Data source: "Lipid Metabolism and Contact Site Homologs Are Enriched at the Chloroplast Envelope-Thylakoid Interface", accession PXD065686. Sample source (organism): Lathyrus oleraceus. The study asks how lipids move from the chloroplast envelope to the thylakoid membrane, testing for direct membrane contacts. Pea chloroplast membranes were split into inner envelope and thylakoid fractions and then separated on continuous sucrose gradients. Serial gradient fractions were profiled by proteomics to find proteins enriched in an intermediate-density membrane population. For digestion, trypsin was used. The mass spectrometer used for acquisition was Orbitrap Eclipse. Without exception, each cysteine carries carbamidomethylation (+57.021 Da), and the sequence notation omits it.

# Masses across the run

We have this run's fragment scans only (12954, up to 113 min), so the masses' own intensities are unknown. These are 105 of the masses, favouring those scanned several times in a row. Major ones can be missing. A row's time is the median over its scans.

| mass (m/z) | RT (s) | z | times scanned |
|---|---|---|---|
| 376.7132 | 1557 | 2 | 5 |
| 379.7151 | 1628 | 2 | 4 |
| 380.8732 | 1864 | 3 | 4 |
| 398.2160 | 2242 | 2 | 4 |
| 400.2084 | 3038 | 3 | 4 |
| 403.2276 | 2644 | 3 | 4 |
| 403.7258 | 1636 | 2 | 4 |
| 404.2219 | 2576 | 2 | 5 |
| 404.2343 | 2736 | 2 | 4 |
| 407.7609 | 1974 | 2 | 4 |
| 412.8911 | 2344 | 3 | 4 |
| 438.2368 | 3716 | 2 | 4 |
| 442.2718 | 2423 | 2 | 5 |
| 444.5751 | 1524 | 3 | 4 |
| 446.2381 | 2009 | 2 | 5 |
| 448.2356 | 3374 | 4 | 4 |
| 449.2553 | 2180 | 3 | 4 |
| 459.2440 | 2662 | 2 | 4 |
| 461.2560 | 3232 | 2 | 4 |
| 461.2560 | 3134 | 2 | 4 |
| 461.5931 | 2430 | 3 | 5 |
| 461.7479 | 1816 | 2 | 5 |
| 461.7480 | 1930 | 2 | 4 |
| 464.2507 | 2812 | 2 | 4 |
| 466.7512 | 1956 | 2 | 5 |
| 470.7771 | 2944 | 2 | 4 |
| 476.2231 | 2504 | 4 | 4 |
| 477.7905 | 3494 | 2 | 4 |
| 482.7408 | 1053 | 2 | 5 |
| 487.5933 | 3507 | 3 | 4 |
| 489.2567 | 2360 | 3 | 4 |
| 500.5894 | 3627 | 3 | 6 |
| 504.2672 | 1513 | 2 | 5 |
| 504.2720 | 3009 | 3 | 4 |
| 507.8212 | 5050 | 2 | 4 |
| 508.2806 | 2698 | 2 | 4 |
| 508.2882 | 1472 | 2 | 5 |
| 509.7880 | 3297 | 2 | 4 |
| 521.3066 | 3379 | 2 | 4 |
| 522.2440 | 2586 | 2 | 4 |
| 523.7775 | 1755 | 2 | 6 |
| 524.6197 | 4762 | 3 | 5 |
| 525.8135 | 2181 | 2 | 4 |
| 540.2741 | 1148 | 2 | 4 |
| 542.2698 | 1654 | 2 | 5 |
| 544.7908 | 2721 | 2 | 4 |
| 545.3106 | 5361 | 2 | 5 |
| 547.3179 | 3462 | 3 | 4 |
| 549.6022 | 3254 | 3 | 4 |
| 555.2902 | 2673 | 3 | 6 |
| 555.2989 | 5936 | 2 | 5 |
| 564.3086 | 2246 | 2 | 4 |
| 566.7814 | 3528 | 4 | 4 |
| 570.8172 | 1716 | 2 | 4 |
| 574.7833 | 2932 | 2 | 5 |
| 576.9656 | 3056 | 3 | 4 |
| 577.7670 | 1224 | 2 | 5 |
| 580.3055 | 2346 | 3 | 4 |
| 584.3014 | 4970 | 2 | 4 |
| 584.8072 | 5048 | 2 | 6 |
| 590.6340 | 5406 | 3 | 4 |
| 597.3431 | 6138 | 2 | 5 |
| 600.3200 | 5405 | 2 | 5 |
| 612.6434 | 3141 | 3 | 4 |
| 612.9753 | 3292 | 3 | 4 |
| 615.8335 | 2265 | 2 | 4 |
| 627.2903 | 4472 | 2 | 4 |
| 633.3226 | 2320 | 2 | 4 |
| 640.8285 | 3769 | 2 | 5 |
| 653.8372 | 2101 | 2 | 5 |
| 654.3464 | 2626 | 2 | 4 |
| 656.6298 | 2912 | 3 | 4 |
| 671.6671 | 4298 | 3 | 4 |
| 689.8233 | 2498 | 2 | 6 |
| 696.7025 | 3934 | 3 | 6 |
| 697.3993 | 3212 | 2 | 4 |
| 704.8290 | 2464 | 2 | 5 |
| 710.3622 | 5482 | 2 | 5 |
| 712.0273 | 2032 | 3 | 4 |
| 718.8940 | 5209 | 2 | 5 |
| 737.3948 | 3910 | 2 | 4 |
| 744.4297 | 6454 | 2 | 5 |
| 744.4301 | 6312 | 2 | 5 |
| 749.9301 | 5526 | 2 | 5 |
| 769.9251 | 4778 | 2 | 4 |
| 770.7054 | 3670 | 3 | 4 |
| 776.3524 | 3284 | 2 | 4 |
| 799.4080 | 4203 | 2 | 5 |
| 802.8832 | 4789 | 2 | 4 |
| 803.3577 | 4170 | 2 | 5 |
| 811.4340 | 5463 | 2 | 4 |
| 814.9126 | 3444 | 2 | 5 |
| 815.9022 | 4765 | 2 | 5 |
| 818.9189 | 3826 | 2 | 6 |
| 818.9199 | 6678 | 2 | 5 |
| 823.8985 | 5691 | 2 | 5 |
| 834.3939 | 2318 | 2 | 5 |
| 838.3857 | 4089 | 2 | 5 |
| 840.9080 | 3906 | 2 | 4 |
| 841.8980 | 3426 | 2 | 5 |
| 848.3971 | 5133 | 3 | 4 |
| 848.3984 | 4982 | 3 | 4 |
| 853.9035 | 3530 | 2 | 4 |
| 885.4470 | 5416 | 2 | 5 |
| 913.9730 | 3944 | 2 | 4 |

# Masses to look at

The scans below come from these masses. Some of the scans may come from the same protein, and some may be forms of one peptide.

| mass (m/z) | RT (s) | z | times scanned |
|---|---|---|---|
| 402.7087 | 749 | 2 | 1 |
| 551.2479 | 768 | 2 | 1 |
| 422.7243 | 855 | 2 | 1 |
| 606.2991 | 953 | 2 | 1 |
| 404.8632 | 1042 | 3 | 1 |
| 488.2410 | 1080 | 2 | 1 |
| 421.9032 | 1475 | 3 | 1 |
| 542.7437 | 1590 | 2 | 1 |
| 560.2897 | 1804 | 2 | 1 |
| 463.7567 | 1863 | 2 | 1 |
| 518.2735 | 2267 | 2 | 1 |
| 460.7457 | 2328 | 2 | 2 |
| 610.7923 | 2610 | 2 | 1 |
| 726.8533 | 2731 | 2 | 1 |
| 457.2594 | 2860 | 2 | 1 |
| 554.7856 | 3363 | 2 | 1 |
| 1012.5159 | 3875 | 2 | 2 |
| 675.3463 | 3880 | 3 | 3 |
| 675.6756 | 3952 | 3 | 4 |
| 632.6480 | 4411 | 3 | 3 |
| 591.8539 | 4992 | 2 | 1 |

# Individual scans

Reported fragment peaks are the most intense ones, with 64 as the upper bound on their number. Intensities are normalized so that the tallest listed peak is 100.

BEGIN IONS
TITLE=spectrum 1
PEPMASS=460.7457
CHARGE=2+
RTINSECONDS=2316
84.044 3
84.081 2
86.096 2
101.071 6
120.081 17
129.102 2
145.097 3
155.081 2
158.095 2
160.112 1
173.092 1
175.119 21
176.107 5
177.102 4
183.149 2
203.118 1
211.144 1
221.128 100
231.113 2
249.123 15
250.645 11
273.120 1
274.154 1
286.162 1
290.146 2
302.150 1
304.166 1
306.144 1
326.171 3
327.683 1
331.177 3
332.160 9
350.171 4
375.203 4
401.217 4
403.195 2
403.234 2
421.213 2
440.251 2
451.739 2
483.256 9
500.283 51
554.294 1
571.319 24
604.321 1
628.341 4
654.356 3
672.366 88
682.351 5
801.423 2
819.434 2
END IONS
Interpreted peaks: y1 +R at 175.119, y2 +D at 290.146, y3 +L at 403.234, y4 +P at 500.283, y4^2 at 250.645, y5 +A at 571.319, y5^2 at 286.162, y6 +T at 672.366, y7 +F at 819.434, b2 +TF at 249.123, b3 +T at 350.171, b4 +A at 421.213, y1-NH3 at 158.095, y2-NH3 at 273.120, y4-NH3 at 483.256, y5-NH3 at 554.294, y6-H2O at 654.356, y6-H2O^2 at 327.683, y7-H2O at 801.423, y7-H2O^2 at 401.217, b2-H2O at 231.113, b3-H2O at 332.160, b4-H2O at 403.195, a2 at 221.128, prec-H2O^2 at 451.739, internal-TA-CO at 145.097, internal-TA-H2O at 155.081, internal-TA at 173.092, internal-PL-CO at 183.149, internal-PL at 211.144, internal-PLD at 326.171, immonium L/I at 86.096, immonium F at 120.081
Assignment: TFTAPLDR
Chance of being right: 99%
Source protein: Uncharacterized protein (KIW84_034204, A0A9D4Y2V5)

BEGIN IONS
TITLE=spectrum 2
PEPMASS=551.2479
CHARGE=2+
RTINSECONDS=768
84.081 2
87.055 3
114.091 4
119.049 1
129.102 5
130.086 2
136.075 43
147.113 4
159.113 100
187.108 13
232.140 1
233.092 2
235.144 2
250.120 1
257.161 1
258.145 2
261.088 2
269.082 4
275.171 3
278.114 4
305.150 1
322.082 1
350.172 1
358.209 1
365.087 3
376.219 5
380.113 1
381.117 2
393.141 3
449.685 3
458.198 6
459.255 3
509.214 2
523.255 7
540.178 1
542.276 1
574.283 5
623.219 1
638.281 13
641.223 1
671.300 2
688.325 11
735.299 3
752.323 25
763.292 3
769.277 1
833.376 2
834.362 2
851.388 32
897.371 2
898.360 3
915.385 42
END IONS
Interpreted peaks: y1 +K at 147.113, y2 +Q at 275.171, y3 +T at 376.219, y4 +M(ox) at 523.255, y5 +D at 638.281, y6 +N at 752.323, y7 +Y at 915.385, y7^2 at 458.198, b2 +SV at 187.108, b3 +Y at 350.172, y1-H2O at 129.102, y1-NH3 at 130.086, y2-H2O at 257.161, y2-NH3 at 258.145, y3-H2O at 358.209, y4-CH4SO at 459.255, y5-CH4SO at 574.283, y6-CH4SO at 688.325, y6-NH3 at 735.299, y7-CH4SO at 851.388, y7-H2O at 897.371, y7-NH3 at 898.360, y7-NH3^2 at 449.685, a2 at 159.113, internal-YN-CO at 250.120, internal-YN at 278.114, internal-YND at 393.141, internal-YNDM(ox) at 540.178, immonium K-NH3 at 84.081, immonium N at 87.055, immonium Y at 136.075
Assignment: SVYNDM(ox)TQK
Chance of being right: 99%
Source protein: PROP1-like PPR domain-containing protein (KIW84_074136, A0A9D4ZY80)

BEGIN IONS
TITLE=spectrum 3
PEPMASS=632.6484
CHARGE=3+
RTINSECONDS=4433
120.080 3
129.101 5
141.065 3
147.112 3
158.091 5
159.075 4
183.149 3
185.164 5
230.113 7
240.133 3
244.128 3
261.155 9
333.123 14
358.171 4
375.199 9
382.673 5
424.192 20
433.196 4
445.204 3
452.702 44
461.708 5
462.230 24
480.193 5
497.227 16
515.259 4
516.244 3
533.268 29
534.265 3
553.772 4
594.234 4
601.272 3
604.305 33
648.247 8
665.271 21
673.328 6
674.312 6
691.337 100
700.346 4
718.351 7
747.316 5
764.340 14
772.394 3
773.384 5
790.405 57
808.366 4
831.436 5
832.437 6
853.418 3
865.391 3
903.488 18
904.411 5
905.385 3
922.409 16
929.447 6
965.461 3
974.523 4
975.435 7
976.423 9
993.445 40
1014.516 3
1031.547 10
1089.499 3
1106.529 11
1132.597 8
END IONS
Interpreted peaks: y1 +K at 147.112, y2 +N at 261.155, y3 +N at 375.199, y4 +S at 462.230, y5 +A at 533.268, y6 +A at 604.305, y7 +S at 691.337, y8 +V at 790.405, y9 +L at 903.488, y10 +A at 974.523, y11 +G at 1031.547, y12 +T at 1132.597, b3 +NAM(ox) at 333.123, b4 +F at 480.193, b6 +GG at 594.234, b7 +A at 665.271, b8 +V at 764.340, b9 +T at 865.391, b10 +G at 922.409, b11 +A at 993.445, b12 +L at 1106.529, y1-H2O at 129.101, y2-NH3 at 244.128, y3-NH3 at 358.171, y4-NH3 at 445.204, y5-H2O at 515.259, y5-NH3 at 516.244, y7-H2O at 673.328, y7-NH3 at 674.312, y8-H2O at 772.394, y8-NH3 at 773.384, y11-NH3 at 1014.516, b7-CH4SO at 601.272, b7-NH3 at 648.247, b8-CH4SO at 700.346, b8-NH3 at 747.316, b10-NH3 at 905.385, b11-CH4SO at 929.447, b11-H2O at 975.435, b11-NH3 at 976.423, b12-NH3 at 1089.499, a2 at 158.091, internal-TG-H2O at 141.065, internal-TG at 159.075, internal-TGA at 230.113, immonium F at 120.080
Assignment: NAM(ox)FGGAVTGALVSAASNNK
Chance of being right: 99%
Source protein: Outer envelope pore protein 16, chloroplastic (OEP16, Q41050)

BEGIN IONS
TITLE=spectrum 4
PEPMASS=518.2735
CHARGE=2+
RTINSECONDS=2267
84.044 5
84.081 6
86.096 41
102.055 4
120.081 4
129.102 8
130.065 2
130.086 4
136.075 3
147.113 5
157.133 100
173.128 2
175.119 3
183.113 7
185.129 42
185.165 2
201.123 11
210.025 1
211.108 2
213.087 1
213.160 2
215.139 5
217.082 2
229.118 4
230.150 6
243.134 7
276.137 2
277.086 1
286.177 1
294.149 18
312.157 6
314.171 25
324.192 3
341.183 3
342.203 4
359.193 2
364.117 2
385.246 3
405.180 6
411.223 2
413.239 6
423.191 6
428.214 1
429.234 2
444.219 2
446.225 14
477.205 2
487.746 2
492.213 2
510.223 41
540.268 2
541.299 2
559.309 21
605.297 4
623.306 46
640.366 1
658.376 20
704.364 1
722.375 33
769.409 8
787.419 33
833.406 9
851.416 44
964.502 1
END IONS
Interpreted peaks: y1 +K at 147.113, y2 +M(ox) at 294.149, y3 +E at 423.191, y4 +S at 510.223, y5 +L at 623.306, y5^2 at 312.157, y6 +V at 722.375, y7 +E at 851.416, y8 +L at 964.502, b2 +AL at 185.129, b3 +E at 314.171, b4 +V at 413.239, y1-H2O at 129.102, y1-NH3 at 130.086, y2-CH4SO at 230.150, y2-H2O at 276.137, y3-CH4SO at 359.193, y3-H2O at 405.180, y4-CH4SO at 446.225, y4-H2O at 492.213, y5-CH4SO at 559.309, y5-H2O at 605.297, y6-CH4SO at 658.376, y6-H2O at 704.364, y7-CH4SO at 787.419, y7-H2O at 833.406, a2 at 157.133, a3 at 286.177, a4 at 385.246, internal-LS-CO at 173.128, internal-LS-H2O at 183.113, internal-VL-CO at 185.165, internal-LS at 201.123, internal-EV-H2O at 211.108, internal-VL at 213.160, internal-LE-CO at 215.139, internal-SE at 217.082, internal-EV at 229.118, internal-LE at 243.134, internal-EM(ox) at 277.086, internal-LEV-H2O at 324.192, internal-LEV at 342.203, internal-SEM(ox) at 364.117, internal-EVLS at 429.234, internal-LSEM(ox) at 477.205, immonium E-H2O at 84.044, immonium K-NH3 at 84.081, immonium L/I at 86.096, immonium E at 102.055
Assignment: ALEVLSEM(ox)K
Chance of being right: 99%
Source protein: PROP1-like PPR domain-containing protein (KIW84_074136, A0A9D4ZY80)

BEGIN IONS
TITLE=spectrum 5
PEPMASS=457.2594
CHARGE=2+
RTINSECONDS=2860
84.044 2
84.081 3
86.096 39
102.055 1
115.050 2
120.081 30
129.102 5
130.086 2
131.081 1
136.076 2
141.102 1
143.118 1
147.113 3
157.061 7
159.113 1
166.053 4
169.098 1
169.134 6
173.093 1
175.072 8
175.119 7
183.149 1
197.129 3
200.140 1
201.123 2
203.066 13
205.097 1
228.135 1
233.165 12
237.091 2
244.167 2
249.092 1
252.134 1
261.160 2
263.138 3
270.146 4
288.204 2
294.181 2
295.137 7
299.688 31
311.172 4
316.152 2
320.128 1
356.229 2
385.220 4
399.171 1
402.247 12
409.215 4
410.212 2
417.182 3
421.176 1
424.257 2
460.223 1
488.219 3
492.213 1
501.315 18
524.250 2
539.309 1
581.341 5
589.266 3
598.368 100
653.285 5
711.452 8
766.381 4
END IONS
Interpreted peaks: y1 +R at 175.119, y2 +L at 288.204, y3 +N at 402.247, y4 +V at 501.315, y5 +P at 598.368, y5^2 at 299.688, y6 +L at 711.452, y6^2 at 356.229, b2 +SD at 203.066, b3 +L at 316.152, y3-NH3 at 385.220, y5-NH3 at 581.341, a2 at 175.072, internal-PV-CO at 169.134, internal-PV at 197.129, internal-NL-CO at 200.140, internal-NL at 228.135, internal-PVN at 311.172, internal-LPVN at 424.257, immonium L/I at 86.096
Assignment: SDLPVNLR
Chance of being right: 99%
Source protein: Coenzyme Q-binding protein COQ10 START domain-containing protein (KIW84_071213, A0A9D4VIV4)

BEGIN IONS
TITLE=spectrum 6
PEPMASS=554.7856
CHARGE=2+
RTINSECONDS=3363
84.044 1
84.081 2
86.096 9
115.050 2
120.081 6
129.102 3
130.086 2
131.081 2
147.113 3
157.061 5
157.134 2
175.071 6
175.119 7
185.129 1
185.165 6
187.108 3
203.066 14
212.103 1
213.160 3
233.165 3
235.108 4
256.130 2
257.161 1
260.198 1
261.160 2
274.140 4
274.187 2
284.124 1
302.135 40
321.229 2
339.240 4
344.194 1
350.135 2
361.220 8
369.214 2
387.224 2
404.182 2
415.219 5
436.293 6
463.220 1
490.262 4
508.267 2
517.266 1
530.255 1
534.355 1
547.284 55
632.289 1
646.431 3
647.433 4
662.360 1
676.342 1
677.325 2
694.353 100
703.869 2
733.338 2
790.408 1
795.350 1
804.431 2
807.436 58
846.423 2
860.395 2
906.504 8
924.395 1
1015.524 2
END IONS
Interpreted peaks: y1 +R at 175.119, y2 +V at 274.187, y3 +S at 361.220, y4 +E at 490.262, y5 +G at 547.284, y6 +F at 694.353, y7 +L at 807.436, y8 +V at 906.504, b2 +SD at 203.066, b3 +V at 302.135, b4 +L at 415.219, y2-NH3 at 257.161, y3-NH3 at 344.194, y5-NH3 at 530.255, y6-H2O at 676.342, y6-NH3 at 677.325, y7-NH3 at 790.408, b3-H2O at 284.124, a2 at 175.071, a4 at 387.224, internal-VL-CO at 185.165, internal-SV at 187.108, internal-VL at 213.160, internal-LF-CO at 233.165, internal-LF at 261.160, immonium E-H2O at 84.044, immonium L/I at 86.096, immonium F at 120.081
Assignment: SDVLFGESVR
Chance of being right: 99%
Source protein: PROP1-like PPR domain-containing protein (KIW84_074136, A0A9D4ZY80)

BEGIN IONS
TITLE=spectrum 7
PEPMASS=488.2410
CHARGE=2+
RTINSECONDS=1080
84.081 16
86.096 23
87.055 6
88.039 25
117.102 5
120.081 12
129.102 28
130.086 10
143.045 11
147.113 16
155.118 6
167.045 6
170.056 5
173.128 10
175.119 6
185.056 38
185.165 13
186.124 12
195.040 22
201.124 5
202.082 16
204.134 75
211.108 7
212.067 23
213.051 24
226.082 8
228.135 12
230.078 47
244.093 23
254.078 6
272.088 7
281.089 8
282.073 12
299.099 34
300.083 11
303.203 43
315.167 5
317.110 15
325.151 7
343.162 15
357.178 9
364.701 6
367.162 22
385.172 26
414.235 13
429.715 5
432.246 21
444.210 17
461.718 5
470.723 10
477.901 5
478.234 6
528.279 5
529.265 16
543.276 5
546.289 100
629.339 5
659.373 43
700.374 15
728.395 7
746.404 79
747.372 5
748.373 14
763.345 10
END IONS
Interpreted peaks: y1 +K at 147.113, y2 +G at 204.134, y3 +V at 303.203, y4 +E at 432.246, y5 +N at 546.289, y6 +L at 659.373, y7 +S at 746.404, b2 +DN at 230.078, b3 +S at 317.110, y1-H2O at 129.102, y1-NH3 at 130.086, y2-H2O at 186.124, y4-H2O at 414.235, y5-H2O at 528.279, y5-NH3 at 529.265, y7-H2O at 728.395, y7-H2O^2 at 364.701, b2-H2O at 212.067, b2-NH3 at 213.051, b3-H2O at 299.099, b3-NH3 at 300.083, a1 at 88.039, a2 at 202.082, internal-SL-CO at 173.128, internal-SL at 201.124, internal-NE-H2O at 226.082, internal-LN at 228.135, internal-NE at 244.093, internal-NSL at 315.167, internal-NEV-H2O at 325.151, internal-NEV at 343.162, internal-LNE at 357.178, internal-SLNE at 444.210, immonium K-NH3 at 84.081, immonium L/I at 86.096, immonium N at 87.055
Assignment: DNSLNEVGK
Chance of being right: 99%
Source protein: PROP1-like PPR domain-containing protein (KIW84_074136, A0A9D4ZY80)

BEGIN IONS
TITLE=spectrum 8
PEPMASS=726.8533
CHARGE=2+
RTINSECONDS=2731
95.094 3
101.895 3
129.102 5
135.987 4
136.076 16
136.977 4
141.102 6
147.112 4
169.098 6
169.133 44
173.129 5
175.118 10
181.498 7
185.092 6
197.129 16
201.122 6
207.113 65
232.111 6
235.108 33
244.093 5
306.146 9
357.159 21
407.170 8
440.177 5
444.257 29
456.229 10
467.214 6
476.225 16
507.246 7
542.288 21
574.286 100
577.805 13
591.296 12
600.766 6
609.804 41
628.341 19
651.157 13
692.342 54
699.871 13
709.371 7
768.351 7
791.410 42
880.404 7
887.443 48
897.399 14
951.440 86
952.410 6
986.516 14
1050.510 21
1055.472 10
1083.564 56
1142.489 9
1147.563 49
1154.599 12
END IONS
Interpreted peaks: y1 +R at 175.118, y4 +PTA at 444.257, y5 +M(ox) at 591.296, y6 +T at 692.342, y7 +V at 791.410, y8 +C at 951.440, y8^2 at 476.225, y9 +V at 1050.510, y10 +P at 1147.563, y10^2 at 574.286, y11^2 +A at 609.804, b2 +AY at 235.108, b3 +A at 306.146, y6-CH4SO at 628.341, y8-CH4SO at 887.443, y8-H2O^2 at 467.214, y9-CH4SO at 986.516, y10-CH4SO at 1083.564, y10-CH4SO^2 at 542.288, y11-CH4SO at 1154.599, y11-CH4SO^2 at 577.805, a2 at 207.113, internal-AP-CO at 141.102, internal-AP at 169.098, internal-PV-CO at 169.133, internal-VT-CO at 173.129, internal-PV at 197.129, internal-VT at 201.122, internal-PVC at 357.159, internal-PVCV at 456.229, immonium Y at 136.076
Assignment: AYAPVCVTM(ox)PTAR
Chance of being right: 99%
Source protein: Photosystem II 5 kDa protein, chloroplastic (KIW84_074848, A0A9D4VSA9)

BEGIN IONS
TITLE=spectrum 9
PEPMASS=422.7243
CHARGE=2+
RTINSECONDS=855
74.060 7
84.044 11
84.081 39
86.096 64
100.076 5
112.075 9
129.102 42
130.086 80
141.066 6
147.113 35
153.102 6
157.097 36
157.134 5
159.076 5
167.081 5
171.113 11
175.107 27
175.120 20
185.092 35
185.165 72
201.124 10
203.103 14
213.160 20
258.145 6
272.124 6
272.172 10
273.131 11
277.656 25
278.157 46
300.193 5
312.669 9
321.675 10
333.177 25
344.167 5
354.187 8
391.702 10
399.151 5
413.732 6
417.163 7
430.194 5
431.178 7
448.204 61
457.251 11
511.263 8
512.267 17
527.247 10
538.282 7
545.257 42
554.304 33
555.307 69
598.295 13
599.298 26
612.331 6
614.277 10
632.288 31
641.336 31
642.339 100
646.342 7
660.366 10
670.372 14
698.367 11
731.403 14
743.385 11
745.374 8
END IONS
Interpreted peaks: y1 +K at 147.113, y3 +GE at 333.177, y4 +N(deam) at 448.204, y5 +P at 545.257, y5^2 at 273.131, y6 +S at 632.288, y7 +L at 745.374, b2 +VL at 213.160, b3 +S at 300.193, b5 +PN(deam) at 512.267, y1-H2O at 129.102, y1-NH3 at 130.086, y2-H2O at 258.145, y4-H2O at 430.194, y4-NH3 at 431.178, y5-H2O at 527.247, y6-H2O at 614.277, a2 at 185.165, internal-PN(deam)GE at 399.151, immonium E-H2O at 84.044, immonium K-NH3 at 84.081, immonium L/I at 86.096
Assignment: VLSPN(deam)GEK
Chance of being right: 99%
Source protein: PROP1-like PPR domain-containing protein (KIW84_074136, A0A9D4ZY80)

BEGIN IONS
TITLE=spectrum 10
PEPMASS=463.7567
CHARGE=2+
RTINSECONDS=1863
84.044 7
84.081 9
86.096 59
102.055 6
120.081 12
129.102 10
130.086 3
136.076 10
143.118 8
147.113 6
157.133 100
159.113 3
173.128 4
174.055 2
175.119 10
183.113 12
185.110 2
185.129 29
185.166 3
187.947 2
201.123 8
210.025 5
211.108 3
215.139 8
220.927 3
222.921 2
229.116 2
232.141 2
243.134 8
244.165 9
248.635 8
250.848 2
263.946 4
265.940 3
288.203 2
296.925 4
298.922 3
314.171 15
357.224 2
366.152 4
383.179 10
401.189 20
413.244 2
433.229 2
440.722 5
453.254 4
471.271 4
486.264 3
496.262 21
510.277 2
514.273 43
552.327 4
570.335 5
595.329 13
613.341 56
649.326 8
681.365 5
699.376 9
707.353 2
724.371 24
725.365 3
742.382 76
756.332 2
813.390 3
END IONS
Interpreted peaks: nothing assigned
Assignment: unidentified

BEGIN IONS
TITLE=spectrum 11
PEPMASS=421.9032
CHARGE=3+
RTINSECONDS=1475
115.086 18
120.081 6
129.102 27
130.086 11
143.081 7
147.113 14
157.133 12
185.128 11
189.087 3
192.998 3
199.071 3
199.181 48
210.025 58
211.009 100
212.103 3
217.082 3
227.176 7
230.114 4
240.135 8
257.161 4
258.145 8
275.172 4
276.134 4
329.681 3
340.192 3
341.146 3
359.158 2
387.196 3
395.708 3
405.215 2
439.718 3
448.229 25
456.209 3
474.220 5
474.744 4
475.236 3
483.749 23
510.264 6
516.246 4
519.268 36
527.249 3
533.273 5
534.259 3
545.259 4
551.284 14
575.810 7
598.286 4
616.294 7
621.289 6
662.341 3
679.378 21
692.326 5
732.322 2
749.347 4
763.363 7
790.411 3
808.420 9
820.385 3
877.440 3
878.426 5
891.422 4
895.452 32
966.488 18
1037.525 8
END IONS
Interpreted peaks: y1 +K at 147.113, y2 +Q at 275.172, y4 +EF at 551.284, y5 +K at 679.378, y5^2 at 340.192, y6 +E at 808.420, y7 +S at 895.452, y7^2 at 448.229, y8 +A at 966.488, y8^2 at 483.749, y9 +A at 1037.525, y9^2 at 519.268, y10^2 +I at 575.810, b2 +II at 227.176, y1-H2O at 129.102, y1-NH3 at 130.086, y2-H2O at 257.161, y2-NH3 at 258.145, y3-NH3 at 405.215, y4-H2O at 533.273, y4-NH3 at 534.259, y6-H2O at 790.411, y6-H2O^2 at 395.708, y7-H2O at 877.440, y7-NH3 at 878.426, y7-NH3^2 at 439.718, y8-H2O^2 at 474.744, y8-NH3^2 at 475.236, y9-H2O^2 at 510.264, a2 at 199.181, internal-AA-CO at 115.086, internal-AA at 143.081, internal-IA-CO at 157.133, internal-IA at 185.128, internal-SE-CO at 189.087, internal-SE-H2O at 199.071, internal-AAS-H2O at 212.103, internal-SE at 217.082, internal-AAS at 230.114, internal-FQ at 276.134, internal-AASE at 359.158, internal-SEKE at 474.220, immonium F at 120.081
Assignment: IIAASEKEFQK
Chance of being right: 99%
Source protein: Uncharacterized protein (KIW84_034204, A0A9D4Y2V5)

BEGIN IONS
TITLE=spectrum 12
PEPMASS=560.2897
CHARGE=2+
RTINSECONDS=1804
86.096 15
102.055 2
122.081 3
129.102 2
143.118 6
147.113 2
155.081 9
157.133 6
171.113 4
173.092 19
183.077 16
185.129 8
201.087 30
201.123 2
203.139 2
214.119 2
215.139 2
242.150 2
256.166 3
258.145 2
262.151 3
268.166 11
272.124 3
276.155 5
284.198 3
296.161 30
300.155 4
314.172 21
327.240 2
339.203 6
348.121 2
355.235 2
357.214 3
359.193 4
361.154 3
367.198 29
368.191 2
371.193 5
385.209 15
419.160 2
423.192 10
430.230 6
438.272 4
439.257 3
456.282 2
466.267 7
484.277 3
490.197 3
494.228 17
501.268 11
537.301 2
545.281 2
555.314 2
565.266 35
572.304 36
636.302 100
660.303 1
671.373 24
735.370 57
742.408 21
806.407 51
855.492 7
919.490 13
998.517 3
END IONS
Interpreted peaks: y1 +K at 147.113, y2 +E at 276.155, y3 +M(ox) at 423.192, y4 +A at 494.228, y5 +A at 565.266, y6 +A at 636.302, y7 +V at 735.370, y7^2 at 368.191, y8 +A at 806.407, y9 +L at 919.490, b2 +EA at 201.087, b3 +L at 314.172, b4 +A at 385.209, b5 +V at 484.277, b6 +A at 555.314, y1-H2O at 129.102, y2-H2O at 258.145, y3-CH4SO at 359.193, y4-CH4SO at 430.230, y5-CH4SO at 501.268, y6-CH4SO at 572.304, y7-CH4SO at 671.373, y8-CH4SO at 742.408, y9-CH4SO at 855.492, b2-H2O at 183.077, b3-H2O at 296.161, b4-H2O at 367.198, b5-H2O at 466.267, b6-H2O at 537.301, a1 at 102.055, a2 at 173.092, a4 at 357.214, a5 at 456.282, internal-AV-CO at 143.118, internal-AL-CO at 157.133, internal-AV at 171.113, internal-AL at 185.129, internal-AAA at 214.119, internal-AVA at 242.150, internal-ALA at 256.166, internal-LAV at 284.198, internal-AM(ox)E at 348.121, internal-ALAV at 355.235, internal-AAAM(ox) at 361.154, internal-AAM(ox)E at 419.160, immonium L/I at 86.096
Assignment: EALAVAAAM(ox)EK
Chance of being right: 99%
Source protein: Cadmium/zinc-transporting ATPase hma1 (KIW84_042571, A0A9D4XBI5)

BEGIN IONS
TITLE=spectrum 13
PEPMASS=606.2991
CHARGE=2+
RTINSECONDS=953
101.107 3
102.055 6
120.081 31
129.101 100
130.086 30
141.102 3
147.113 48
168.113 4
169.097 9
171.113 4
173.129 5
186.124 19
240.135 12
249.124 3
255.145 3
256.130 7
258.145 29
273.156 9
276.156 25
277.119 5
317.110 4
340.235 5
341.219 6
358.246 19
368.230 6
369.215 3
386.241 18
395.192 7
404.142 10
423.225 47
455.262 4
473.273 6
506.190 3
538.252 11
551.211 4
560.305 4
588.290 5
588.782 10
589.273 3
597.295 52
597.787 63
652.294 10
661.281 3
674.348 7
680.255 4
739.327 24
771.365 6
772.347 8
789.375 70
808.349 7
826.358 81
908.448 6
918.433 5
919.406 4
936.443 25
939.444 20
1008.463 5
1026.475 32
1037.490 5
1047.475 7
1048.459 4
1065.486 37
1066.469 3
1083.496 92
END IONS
Interpreted peaks: y1 +K at 147.113, y2 +E at 276.156, y3 +F at 423.225, y4 +D at 538.252, y5 +N at 652.294, y6 +S at 739.327, y7 +S at 826.358, y8 +I at 939.444, y9 +S at 1026.475, y10 +G at 1083.496, b2 +KG at 186.124, b3 +S at 273.156, b4 +I at 386.241, b5 +S at 473.273, b6 +S at 560.305, b7 +N at 674.348, b8 +D at 789.375, b8^2 at 395.192, b9 +F at 936.443, b10 +E at 1065.486, y1-H2O at 129.101, y1-NH3 at 130.086, y2-H2O at 258.145, y7-H2O at 808.349, y9-H2O at 1008.463, y10-NH3 at 1066.469, b2-H2O at 168.113, b2-NH3 at 169.097, b3-H2O at 255.145, b3-NH3 at 256.130, b4-H2O at 368.230, b4-NH3 at 369.215, b5-H2O at 455.262, b8-H2O at 771.365, b8-NH3 at 772.347, b9-H2O at 918.433, b10-H2O at 1047.475, b10-NH3 at 1048.459, a1 at 101.107, a4 at 358.246, a9 at 908.448, a10 at 1037.490, prec-H2O^2 at 597.295, prec-NH3^2 at 597.787, internal-FE-CO at 249.124, internal-FE at 277.119, internal-SND at 317.110, internal-SSND at 404.142, internal-NDFE at 506.190, immonium E at 102.055, immonium F at 120.081
Assignment: KGSISSNDFEK
Chance of being right: 99%
Source protein: Outer envelope pore protein 16, chloroplastic (OEP16, Q41050)

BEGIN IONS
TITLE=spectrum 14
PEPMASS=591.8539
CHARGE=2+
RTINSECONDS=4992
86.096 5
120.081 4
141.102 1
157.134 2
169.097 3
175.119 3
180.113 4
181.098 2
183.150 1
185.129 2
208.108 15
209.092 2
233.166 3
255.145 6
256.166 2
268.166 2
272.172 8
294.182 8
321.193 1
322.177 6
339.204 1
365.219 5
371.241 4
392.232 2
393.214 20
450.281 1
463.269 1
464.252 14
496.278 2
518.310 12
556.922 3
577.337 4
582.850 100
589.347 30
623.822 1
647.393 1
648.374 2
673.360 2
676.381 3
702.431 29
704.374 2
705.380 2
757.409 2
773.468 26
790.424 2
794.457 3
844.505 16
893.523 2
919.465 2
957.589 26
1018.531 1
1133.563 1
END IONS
Interpreted peaks: y1 +R at 175.119, y2 +P at 272.172, y3 +V at 371.241, y4 +F at 518.310, y5 +A at 589.347, y6 +L at 702.431, y7 +A at 773.468, y8 +A at 844.505, y9 +L at 957.589, b3 +QPL at 339.204, y2-NH3 at 255.145, b2-H2O at 208.108, b2-NH3 at 209.092, b3-H2O at 321.193, b3-NH3 at 322.177, b4-H2O at 392.232, b4-NH3 at 393.214, b5-H2O at 463.269, b5-NH3 at 464.252, b6-NH3 at 577.337, b7-H2O at 647.393, b7-NH3 at 648.374, b8-H2O at 794.457, b9-H2O at 893.523, prec-H2O^2 at 582.850, internal-LA-CO at 157.134, internal-LA at 185.129, internal-LAA at 256.166, immonium L/I at 86.096, immonium F at 120.081
Assignment: QPLAALAFVPR
Chance of being right: 99%
Source protein: Uncharacterized protein (KIW84_034204, A0A9D4Y2V5)
Likely interfering peptide: IFPAVLDVENPEFKR/3 at m/z 591.99, with y3 at 450.281, y5 at 676.381, y6 at 790.424, y7 at 919.465, y8 at 1018.531, y9 at 1133.563

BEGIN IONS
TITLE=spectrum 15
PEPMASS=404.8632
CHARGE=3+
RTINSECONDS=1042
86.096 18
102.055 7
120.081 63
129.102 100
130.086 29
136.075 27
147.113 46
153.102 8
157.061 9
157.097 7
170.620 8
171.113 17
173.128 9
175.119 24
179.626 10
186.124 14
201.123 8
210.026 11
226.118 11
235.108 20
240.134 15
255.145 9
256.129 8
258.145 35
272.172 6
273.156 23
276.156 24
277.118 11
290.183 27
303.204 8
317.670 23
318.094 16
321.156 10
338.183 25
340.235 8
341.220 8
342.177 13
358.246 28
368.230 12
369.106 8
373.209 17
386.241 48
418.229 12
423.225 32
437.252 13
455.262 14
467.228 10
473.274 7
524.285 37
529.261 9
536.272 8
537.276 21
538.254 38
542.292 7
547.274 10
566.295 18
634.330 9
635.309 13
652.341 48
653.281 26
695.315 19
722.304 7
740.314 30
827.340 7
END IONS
Against scan 13, this peptide measures about 0.98 Da heavier. The peaks in common include that scan's b2, b3, b4, b5, y1, y2, y3 and y4. Shifted by that mass: that scan's y5 to 653.281, y6 to 740.314, y7 to 827.340.
Interpreted peaks: y1 +K at 147.113, y2 +E at 276.156, y3 +F at 423.225, y4 +D at 538.254, y5 +N(deam) at 653.281, y6 +S at 740.314, y7 +S at 827.340, b2 +KG at 186.124, b3 +S at 273.156, b4 +I at 386.241, b5 +S at 473.274, y1-H2O at 129.102, y1-NH3 at 130.086, y2-H2O at 258.145, y6-H2O at 722.304, b3-H2O at 255.145, b3-NH3 at 256.129, b4-H2O at 368.230, b5-H2O at 455.262, b6-H2O at 542.292, a4 at 358.246, internal-SI-CO at 173.128, internal-SI at 201.123, internal-FE at 277.118, internal-SN(deam)D at 318.094, immonium L/I at 86.096, immonium E at 102.055, immonium F at 120.081
Assignment: KGSISSN(deam)DFEK
Chance of being right: 99%
Source protein: Outer envelope pore protein 16, chloroplastic (OEP16, Q41050)

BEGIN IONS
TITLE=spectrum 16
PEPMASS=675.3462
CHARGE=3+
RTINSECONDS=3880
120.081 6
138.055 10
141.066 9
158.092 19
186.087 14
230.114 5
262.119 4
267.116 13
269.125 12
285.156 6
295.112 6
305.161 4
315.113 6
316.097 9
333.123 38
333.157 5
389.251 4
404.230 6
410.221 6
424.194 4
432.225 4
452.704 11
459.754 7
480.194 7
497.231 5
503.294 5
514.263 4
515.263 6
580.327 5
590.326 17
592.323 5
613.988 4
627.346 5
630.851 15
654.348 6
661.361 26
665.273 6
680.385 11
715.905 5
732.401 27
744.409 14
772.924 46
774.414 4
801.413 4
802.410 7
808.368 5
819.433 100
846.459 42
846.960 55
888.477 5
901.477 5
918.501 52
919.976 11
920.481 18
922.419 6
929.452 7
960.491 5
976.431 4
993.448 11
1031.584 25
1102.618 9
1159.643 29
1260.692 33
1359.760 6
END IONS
Compared with scan 3, the neutral mass is about 128.09 Da heavier. The peaks in common include that scan's b3, b4, b7 and b11. Shifted by that mass: that scan's y2 to 389.251 (y3 here), y3 to 503.294 (y4 here), y4 to 590.326 (y5 here), y5 to 661.361 (y6 here), y6 to 732.401 (y7 here).
Interpreted peaks: y3 +NKK at 389.251, y4 +N at 503.294, y5 +S at 590.326, y6 +A at 661.361, y7 +A at 732.401, y8 +S at 819.433, y8^2 at 410.221, y9 +V at 918.501, y9^2 at 459.754, y10 +L at 1031.584, y11 +A at 1102.618, y12 +G at 1159.643, y12^2 at 580.327, y13 +T at 1260.692, y13^2 at 630.851, y14 +V at 1359.760, y14^2 at 680.385, y15^2 +A at 715.905, y16^2 +G at 744.409, y17^2 +G at 772.924, y18^2 +F at 846.459, y19^2 +M(ox) at 919.976, b2 +NA at 186.087, b3 +M(ox) at 333.123, b4 +F at 480.194, b7 +GGA at 665.273, b11 at 993.448, y8-NH3 at 802.410, y9-NH3 at 901.477, b3-CH4SO at 269.125, b3-H2O at 315.113, b3-NH3 at 316.097, b11-CH4SO at 929.452, a2 at 158.092, internal-TGA at 230.114, internal-FGG at 262.119, internal-M(ox)F-CO at 267.116, internal-GGAV at 285.156, internal-M(ox)F at 295.112, internal-FGGA at 333.157, immonium F at 120.081, y18^2 13C at 846.960, y19^2 13C at 920.481
Assignment: NAM(ox)FGGAVTGALVSAASNNKK
Chance of being right: 99%
Source protein: Outer envelope pore protein 16, chloroplastic (OEP16, Q41050)

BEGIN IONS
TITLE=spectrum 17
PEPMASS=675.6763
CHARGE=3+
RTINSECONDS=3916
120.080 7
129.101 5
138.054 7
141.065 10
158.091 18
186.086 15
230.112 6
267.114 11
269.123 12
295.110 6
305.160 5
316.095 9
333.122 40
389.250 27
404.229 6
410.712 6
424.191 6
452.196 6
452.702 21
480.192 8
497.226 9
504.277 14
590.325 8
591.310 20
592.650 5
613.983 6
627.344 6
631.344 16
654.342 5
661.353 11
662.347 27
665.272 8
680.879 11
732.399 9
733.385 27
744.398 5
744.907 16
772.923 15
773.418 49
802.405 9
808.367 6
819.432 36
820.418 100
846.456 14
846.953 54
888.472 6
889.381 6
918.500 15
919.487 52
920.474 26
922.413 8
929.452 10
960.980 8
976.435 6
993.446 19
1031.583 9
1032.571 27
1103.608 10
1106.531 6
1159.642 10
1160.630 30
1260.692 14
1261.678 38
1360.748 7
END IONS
Compared with scan 16, this peptide measures about 0.99 Da heavier. Recurring here: that scan's b2, b3, b4, b7, b11 and y3. Moved by the same mass: that scan's y4 to 504.277, y5 to 591.310, y6 to 662.347, y7 to 733.385, y8 to 820.418.
Interpreted peaks: y3 +NKK at 389.250, y4 +N(deam) at 504.277, y5 +S at 591.310, y6 +A at 662.347, y7 +A at 733.385, y8 +S at 820.418, y8^2 at 410.712, y9 +V at 919.487, y10 +L at 1032.571, y11 +A at 1103.608, y12 +G at 1160.630, y13 +T at 1261.678, y13^2 at 631.344, y14 +V at 1360.748, y14^2 at 680.879, y16^2 +GA at 744.907, y17^2 +G at 773.418, y18^2 +F at 846.953, y19^2 +M(ox) at 920.474, y19^3 at 613.983, b2 +NA at 186.086, b3 +M(ox) at 333.122, b4 +F at 480.192, b7 +GGA at 665.272, b10 +VTG at 922.413, b11 +A at 993.446, b12 +L at 1106.531, y1-H2O at 129.101, y8-H2O at 802.405, y19-CH4SO^2 at 888.472, b3-CH4SO at 269.123, b3-NH3 at 316.095, b11-CH4SO at 929.452, a2 at 158.091, a4 at 452.196, prec-CH4SO^3 at 654.342, internal-TGA at 230.112, internal-M(ox)F at 295.110, immonium F at 120.080
Assignment: NAM(ox)FGGAVTGALVSAASN(deam)NKK
Chance of being right: 95%
Source protein: Outer envelope pore protein 16, chloroplastic (OEP16, Q41050)

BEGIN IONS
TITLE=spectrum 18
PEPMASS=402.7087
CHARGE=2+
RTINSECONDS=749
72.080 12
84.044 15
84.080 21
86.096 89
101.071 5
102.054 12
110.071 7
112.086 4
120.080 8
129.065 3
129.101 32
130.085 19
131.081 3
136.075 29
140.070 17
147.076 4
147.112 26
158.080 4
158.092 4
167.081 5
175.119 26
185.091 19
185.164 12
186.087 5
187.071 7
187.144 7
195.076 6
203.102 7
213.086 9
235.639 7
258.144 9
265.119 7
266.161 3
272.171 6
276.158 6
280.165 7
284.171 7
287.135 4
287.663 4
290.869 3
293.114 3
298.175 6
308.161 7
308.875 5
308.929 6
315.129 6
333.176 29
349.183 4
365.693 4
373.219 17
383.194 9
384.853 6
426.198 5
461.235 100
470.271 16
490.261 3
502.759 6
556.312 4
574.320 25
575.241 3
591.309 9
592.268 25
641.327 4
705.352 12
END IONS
Interpreted peaks: y1 +K at 147.112, y2 +E at 276.158, y3 +G at 333.176, y5 +GA at 461.235, y6 +I at 574.320, y6^2 at 287.663, y1-H2O at 129.101, y1-NH3 at 130.085, y2-H2O at 258.144, y6-H2O at 556.312, b2-H2O at 213.086, b4-H2O at 383.194, a1 at 102.054, a2 at 203.102, internal-GA-CO at 101.071, internal-GA at 129.065, internal-GAG at 186.087, internal-GE at 187.071, internal-GAGE at 315.129, immonium E-H2O at 84.044, immonium K-NH3 at 84.080, immonium L/I at 86.096
Assignment: ETIGAGEK
Chance of being right: 99%
Source protein: PROP1-like PPR domain-containing protein (KIW84_074136, A0A9D4ZY80)

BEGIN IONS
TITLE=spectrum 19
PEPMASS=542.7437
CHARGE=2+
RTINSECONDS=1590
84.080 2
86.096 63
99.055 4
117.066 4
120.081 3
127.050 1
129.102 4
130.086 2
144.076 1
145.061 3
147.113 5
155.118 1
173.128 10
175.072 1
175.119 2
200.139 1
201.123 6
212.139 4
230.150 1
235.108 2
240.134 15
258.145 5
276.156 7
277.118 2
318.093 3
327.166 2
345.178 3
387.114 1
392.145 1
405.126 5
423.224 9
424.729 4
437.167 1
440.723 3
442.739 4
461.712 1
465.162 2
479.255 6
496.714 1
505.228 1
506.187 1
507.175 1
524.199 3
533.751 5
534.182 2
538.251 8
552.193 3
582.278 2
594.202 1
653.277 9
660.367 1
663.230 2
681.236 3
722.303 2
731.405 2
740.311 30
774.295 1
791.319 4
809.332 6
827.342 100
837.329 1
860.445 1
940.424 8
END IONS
Compared with scan 15, the neutral mass is about 128.09 Da lighter. Recurring here: that scan's y1, y2, y3, y4, y5, y6 and y7. Shifted by that mass: scan 15's b3 to 145.061 (b2 here), b4 to 258.145 (b3 here), b5 to 345.178 (b4 here).
Interpreted peaks: y1 +K at 147.113, y2 +E at 276.156, y3 +F at 423.224, y4 +D at 538.251, y5 +N(deam) at 653.277, y6 +S at 740.311, y7 +S at 827.342, y8 +I at 940.424, b2 +GS at 145.061, b3 +I at 258.145, b4 +S at 345.178, b8 at 809.332, y1-H2O at 129.102, y1-NH3 at 130.086, y6-H2O at 722.303, y8-H2O^2 at 461.712, y9-H2O^2 at 505.228, b2-H2O at 127.050, b3-H2O at 240.134, b4-H2O at 327.166, b8-H2O at 791.319, a2 at 117.066, a3 at 230.150, internal-SI-CO at 173.128, internal-SS at 175.072, internal-SI at 201.123, internal-FE at 277.118, internal-SN(deam)D at 318.093, internal-DFE at 392.145, internal-SSN(deam)D at 405.126, internal-SN(deam)DF at 465.162, internal-N(deam)DFE at 507.175, immonium K-NH3 at 84.080, immonium L/I at 86.096, immonium F at 120.081
Assignment: GSISSN(deam)DFEK
Chance of being right: 99%
Source protein: Outer envelope pore protein 16, chloroplastic (OEP16, Q41050)

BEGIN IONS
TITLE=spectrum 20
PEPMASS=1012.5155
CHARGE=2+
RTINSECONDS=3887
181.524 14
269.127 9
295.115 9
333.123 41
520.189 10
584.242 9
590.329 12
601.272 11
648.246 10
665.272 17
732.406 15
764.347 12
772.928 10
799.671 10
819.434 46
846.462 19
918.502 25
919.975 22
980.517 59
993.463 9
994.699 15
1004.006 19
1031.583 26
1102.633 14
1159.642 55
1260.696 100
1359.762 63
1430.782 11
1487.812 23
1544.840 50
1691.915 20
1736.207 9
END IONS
The same neutral mass as scan 16, in a different charge state and at about the same time. Shared peaks include that scan's y10, y11, y12, y13, y14, y17^2, y18^2 and y19^2.
Interpreted peaks: y5 at 590.329, y7 +AA at 732.406, y8 +S at 819.434, y9 +V at 918.502, y10 +L at 1031.583, y11 +A at 1102.633, y12 +G at 1159.642, y13 +T at 1260.696, y14 +V at 1359.762, y15 +A at 1430.782, y16 +G at 1487.812, y17 +G at 1544.840, y17^2 at 772.928, y18 +F at 1691.915, y18^2 at 846.462, y19^2 +M(ox) at 919.975, b3 +NAM(ox) at 333.123, b7 at 665.272, b8 +V at 764.347, b11 +TGA at 993.463, b3-CH4SO at 269.127, b5-NH3 at 520.189, b7-CH4SO at 601.272, b7-NH3 at 648.246, prec-CH4SO^2 at 980.517, prec-NH3^2 at 1004.006
Assignment: NAM(ox)FGGAVTGALVSAASNNKK
Chance of being right: 99%
Source protein: Outer envelope pore protein 16, chloroplastic (OEP16, Q41050)

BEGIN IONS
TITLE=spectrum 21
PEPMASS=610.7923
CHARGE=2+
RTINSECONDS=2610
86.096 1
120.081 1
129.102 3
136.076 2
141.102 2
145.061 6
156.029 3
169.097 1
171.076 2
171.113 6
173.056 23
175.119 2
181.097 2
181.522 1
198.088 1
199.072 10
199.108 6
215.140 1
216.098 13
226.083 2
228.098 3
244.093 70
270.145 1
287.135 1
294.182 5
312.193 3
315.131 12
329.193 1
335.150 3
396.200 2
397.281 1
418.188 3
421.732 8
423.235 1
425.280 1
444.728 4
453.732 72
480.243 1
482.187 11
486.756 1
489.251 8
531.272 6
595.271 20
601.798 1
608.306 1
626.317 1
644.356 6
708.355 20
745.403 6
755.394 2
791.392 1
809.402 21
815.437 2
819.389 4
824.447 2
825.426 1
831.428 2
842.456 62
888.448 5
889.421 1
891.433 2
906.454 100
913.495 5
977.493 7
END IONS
Interpreted peaks: y1 +R at 175.119, y2 +C at 335.150, y3 +M(ox) at 482.187, y4 +I at 595.271, y5 +L at 708.355, y6 +T at 809.402, y7 +P at 906.454, y7^2 at 453.732, y8 +A at 977.493, y8^2 at 489.251, b2 +DG at 173.056, b3 +A at 244.093, b4 +A at 315.131, b7 +PTL at 626.317, y3-CH4SO at 418.188, y4-CH4SO at 531.272, y5-CH4SO at 644.356, y6-CH4SO at 745.403, y6-H2O at 791.392, y6-H2O^2 at 396.200, y7-CH4SO at 842.456, y7-H2O at 888.448, y7-NH3 at 889.421, y7-CH4SO^2 at 421.732, y7-H2O^2 at 444.728, y8-CH4SO at 913.495, y8-H2O^2 at 480.243, b3-H2O at 226.083, b7-H2O at 608.306, a2 at 145.061, a3 at 216.098, a4 at 287.135, internal-AP-CO at 141.102, internal-AP at 169.097, internal-PT-CO at 171.113, internal-PT-H2O at 181.097, internal-PT at 199.108, internal-TL at 215.140, internal-APT at 270.145, internal-PTL-H2O at 294.182, internal-PTL at 312.193, internal-PTLI at 425.280, immonium L/I at 86.096
Assignment: DGAAPTLIM(ox)CR
Chance of being right: 99%
Source protein: PROP1-like PPR domain-containing protein (KIW84_074136, A0A9D4ZY80)

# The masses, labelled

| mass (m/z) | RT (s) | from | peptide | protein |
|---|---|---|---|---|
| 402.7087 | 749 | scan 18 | ETIGAGEK | PROP1-like PPR domain-containing protein (A0A9D4ZY80) |
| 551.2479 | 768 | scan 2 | SVYNDM(ox)TQK | PROP1-like PPR domain-containing protein (A0A9D4ZY80) |
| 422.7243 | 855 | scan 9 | VLSPN(deam)GEK | PROP1-like PPR domain-containing protein (A0A9D4ZY80) |
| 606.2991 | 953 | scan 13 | KGSISSNDFEK | OEP16 |
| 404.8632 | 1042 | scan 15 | KGSISSN(deam)DFEK | OEP16 |
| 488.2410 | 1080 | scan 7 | DNSLNEVGK | PROP1-like PPR domain-containing protein (A0A9D4ZY80) |
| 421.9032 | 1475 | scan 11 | IIAASEKEFQK | Uncharacterized protein (A0A9D4Y2V5) |
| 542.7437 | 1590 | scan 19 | GSISSN(deam)DFEK | OEP16 |
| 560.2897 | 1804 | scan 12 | EALAVAAAM(ox)EK | Cadmium/zinc-transporting ATPase hma1 (A0A9D4XBI5) |
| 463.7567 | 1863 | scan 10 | unassigned | - |
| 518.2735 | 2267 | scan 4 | ALEVLSEM(ox)K | PROP1-like PPR domain-containing protein (A0A9D4ZY80) |
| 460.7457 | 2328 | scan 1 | TFTAPLDR | Uncharacterized protein (A0A9D4Y2V5) |
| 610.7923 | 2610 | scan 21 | DGAAPTLIM(ox)CR | PROP1-like PPR domain-containing protein (A0A9D4ZY80) |
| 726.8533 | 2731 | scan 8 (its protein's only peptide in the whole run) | AYAPVCVTM(ox)PTAR | Photosystem II 5 kDa protein, chloroplastic (A0A9D4VSA9) (rests on one peptide) |
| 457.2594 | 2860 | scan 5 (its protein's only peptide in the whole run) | SDLPVNLR | Coenzyme Q-binding protein COQ10 START domain-containing protein (A0A9D4VIV4) (rests on one peptide) |
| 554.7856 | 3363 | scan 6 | SDVLFGESVR | PROP1-like PPR domain-containing protein (A0A9D4ZY80) |
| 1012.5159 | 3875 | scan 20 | NAM(ox)FGGAVTGALVSAASNNKK | OEP16 |
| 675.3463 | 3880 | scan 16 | NAM(ox)FGGAVTGALVSAASNNKK | OEP16 |
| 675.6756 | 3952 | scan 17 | NAM(ox)FGGAVTGALVSAASN(deam)NKK | OEP16 |
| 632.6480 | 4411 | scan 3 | NAM(ox)FGGAVTGALVSAASNNK | OEP16 |
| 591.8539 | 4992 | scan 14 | QPLAALAFVPR | Uncharacterized protein (A0A9D4Y2V5) |

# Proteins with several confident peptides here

- Scans 1, 11 and 14: 3 peptides of Uncharacterized protein (KIW84_034204, A0A9D4Y2V5). These scans cover residues 97-107, 124-131 and 380-390 of its 406 residues.
- Scans 2, 4, 6, 7, 9, 18 and 21: 7 peptides of PROP1-like PPR domain-containing protein (KIW84_074136, A0A9D4ZY80). These scans cover residues 141-149, 283-292, 662-670, 788-796, 833-843, 931-938 and 1063-1070 of its 1154 residues.
- Scans 3, 13, 15, 16, 17, 19 and 20: 4 peptides of Outer envelope pore protein 16, chloroplastic (OEP16, Q41050). These scans cover residues 55-65 and 102-122 of its 146 residues.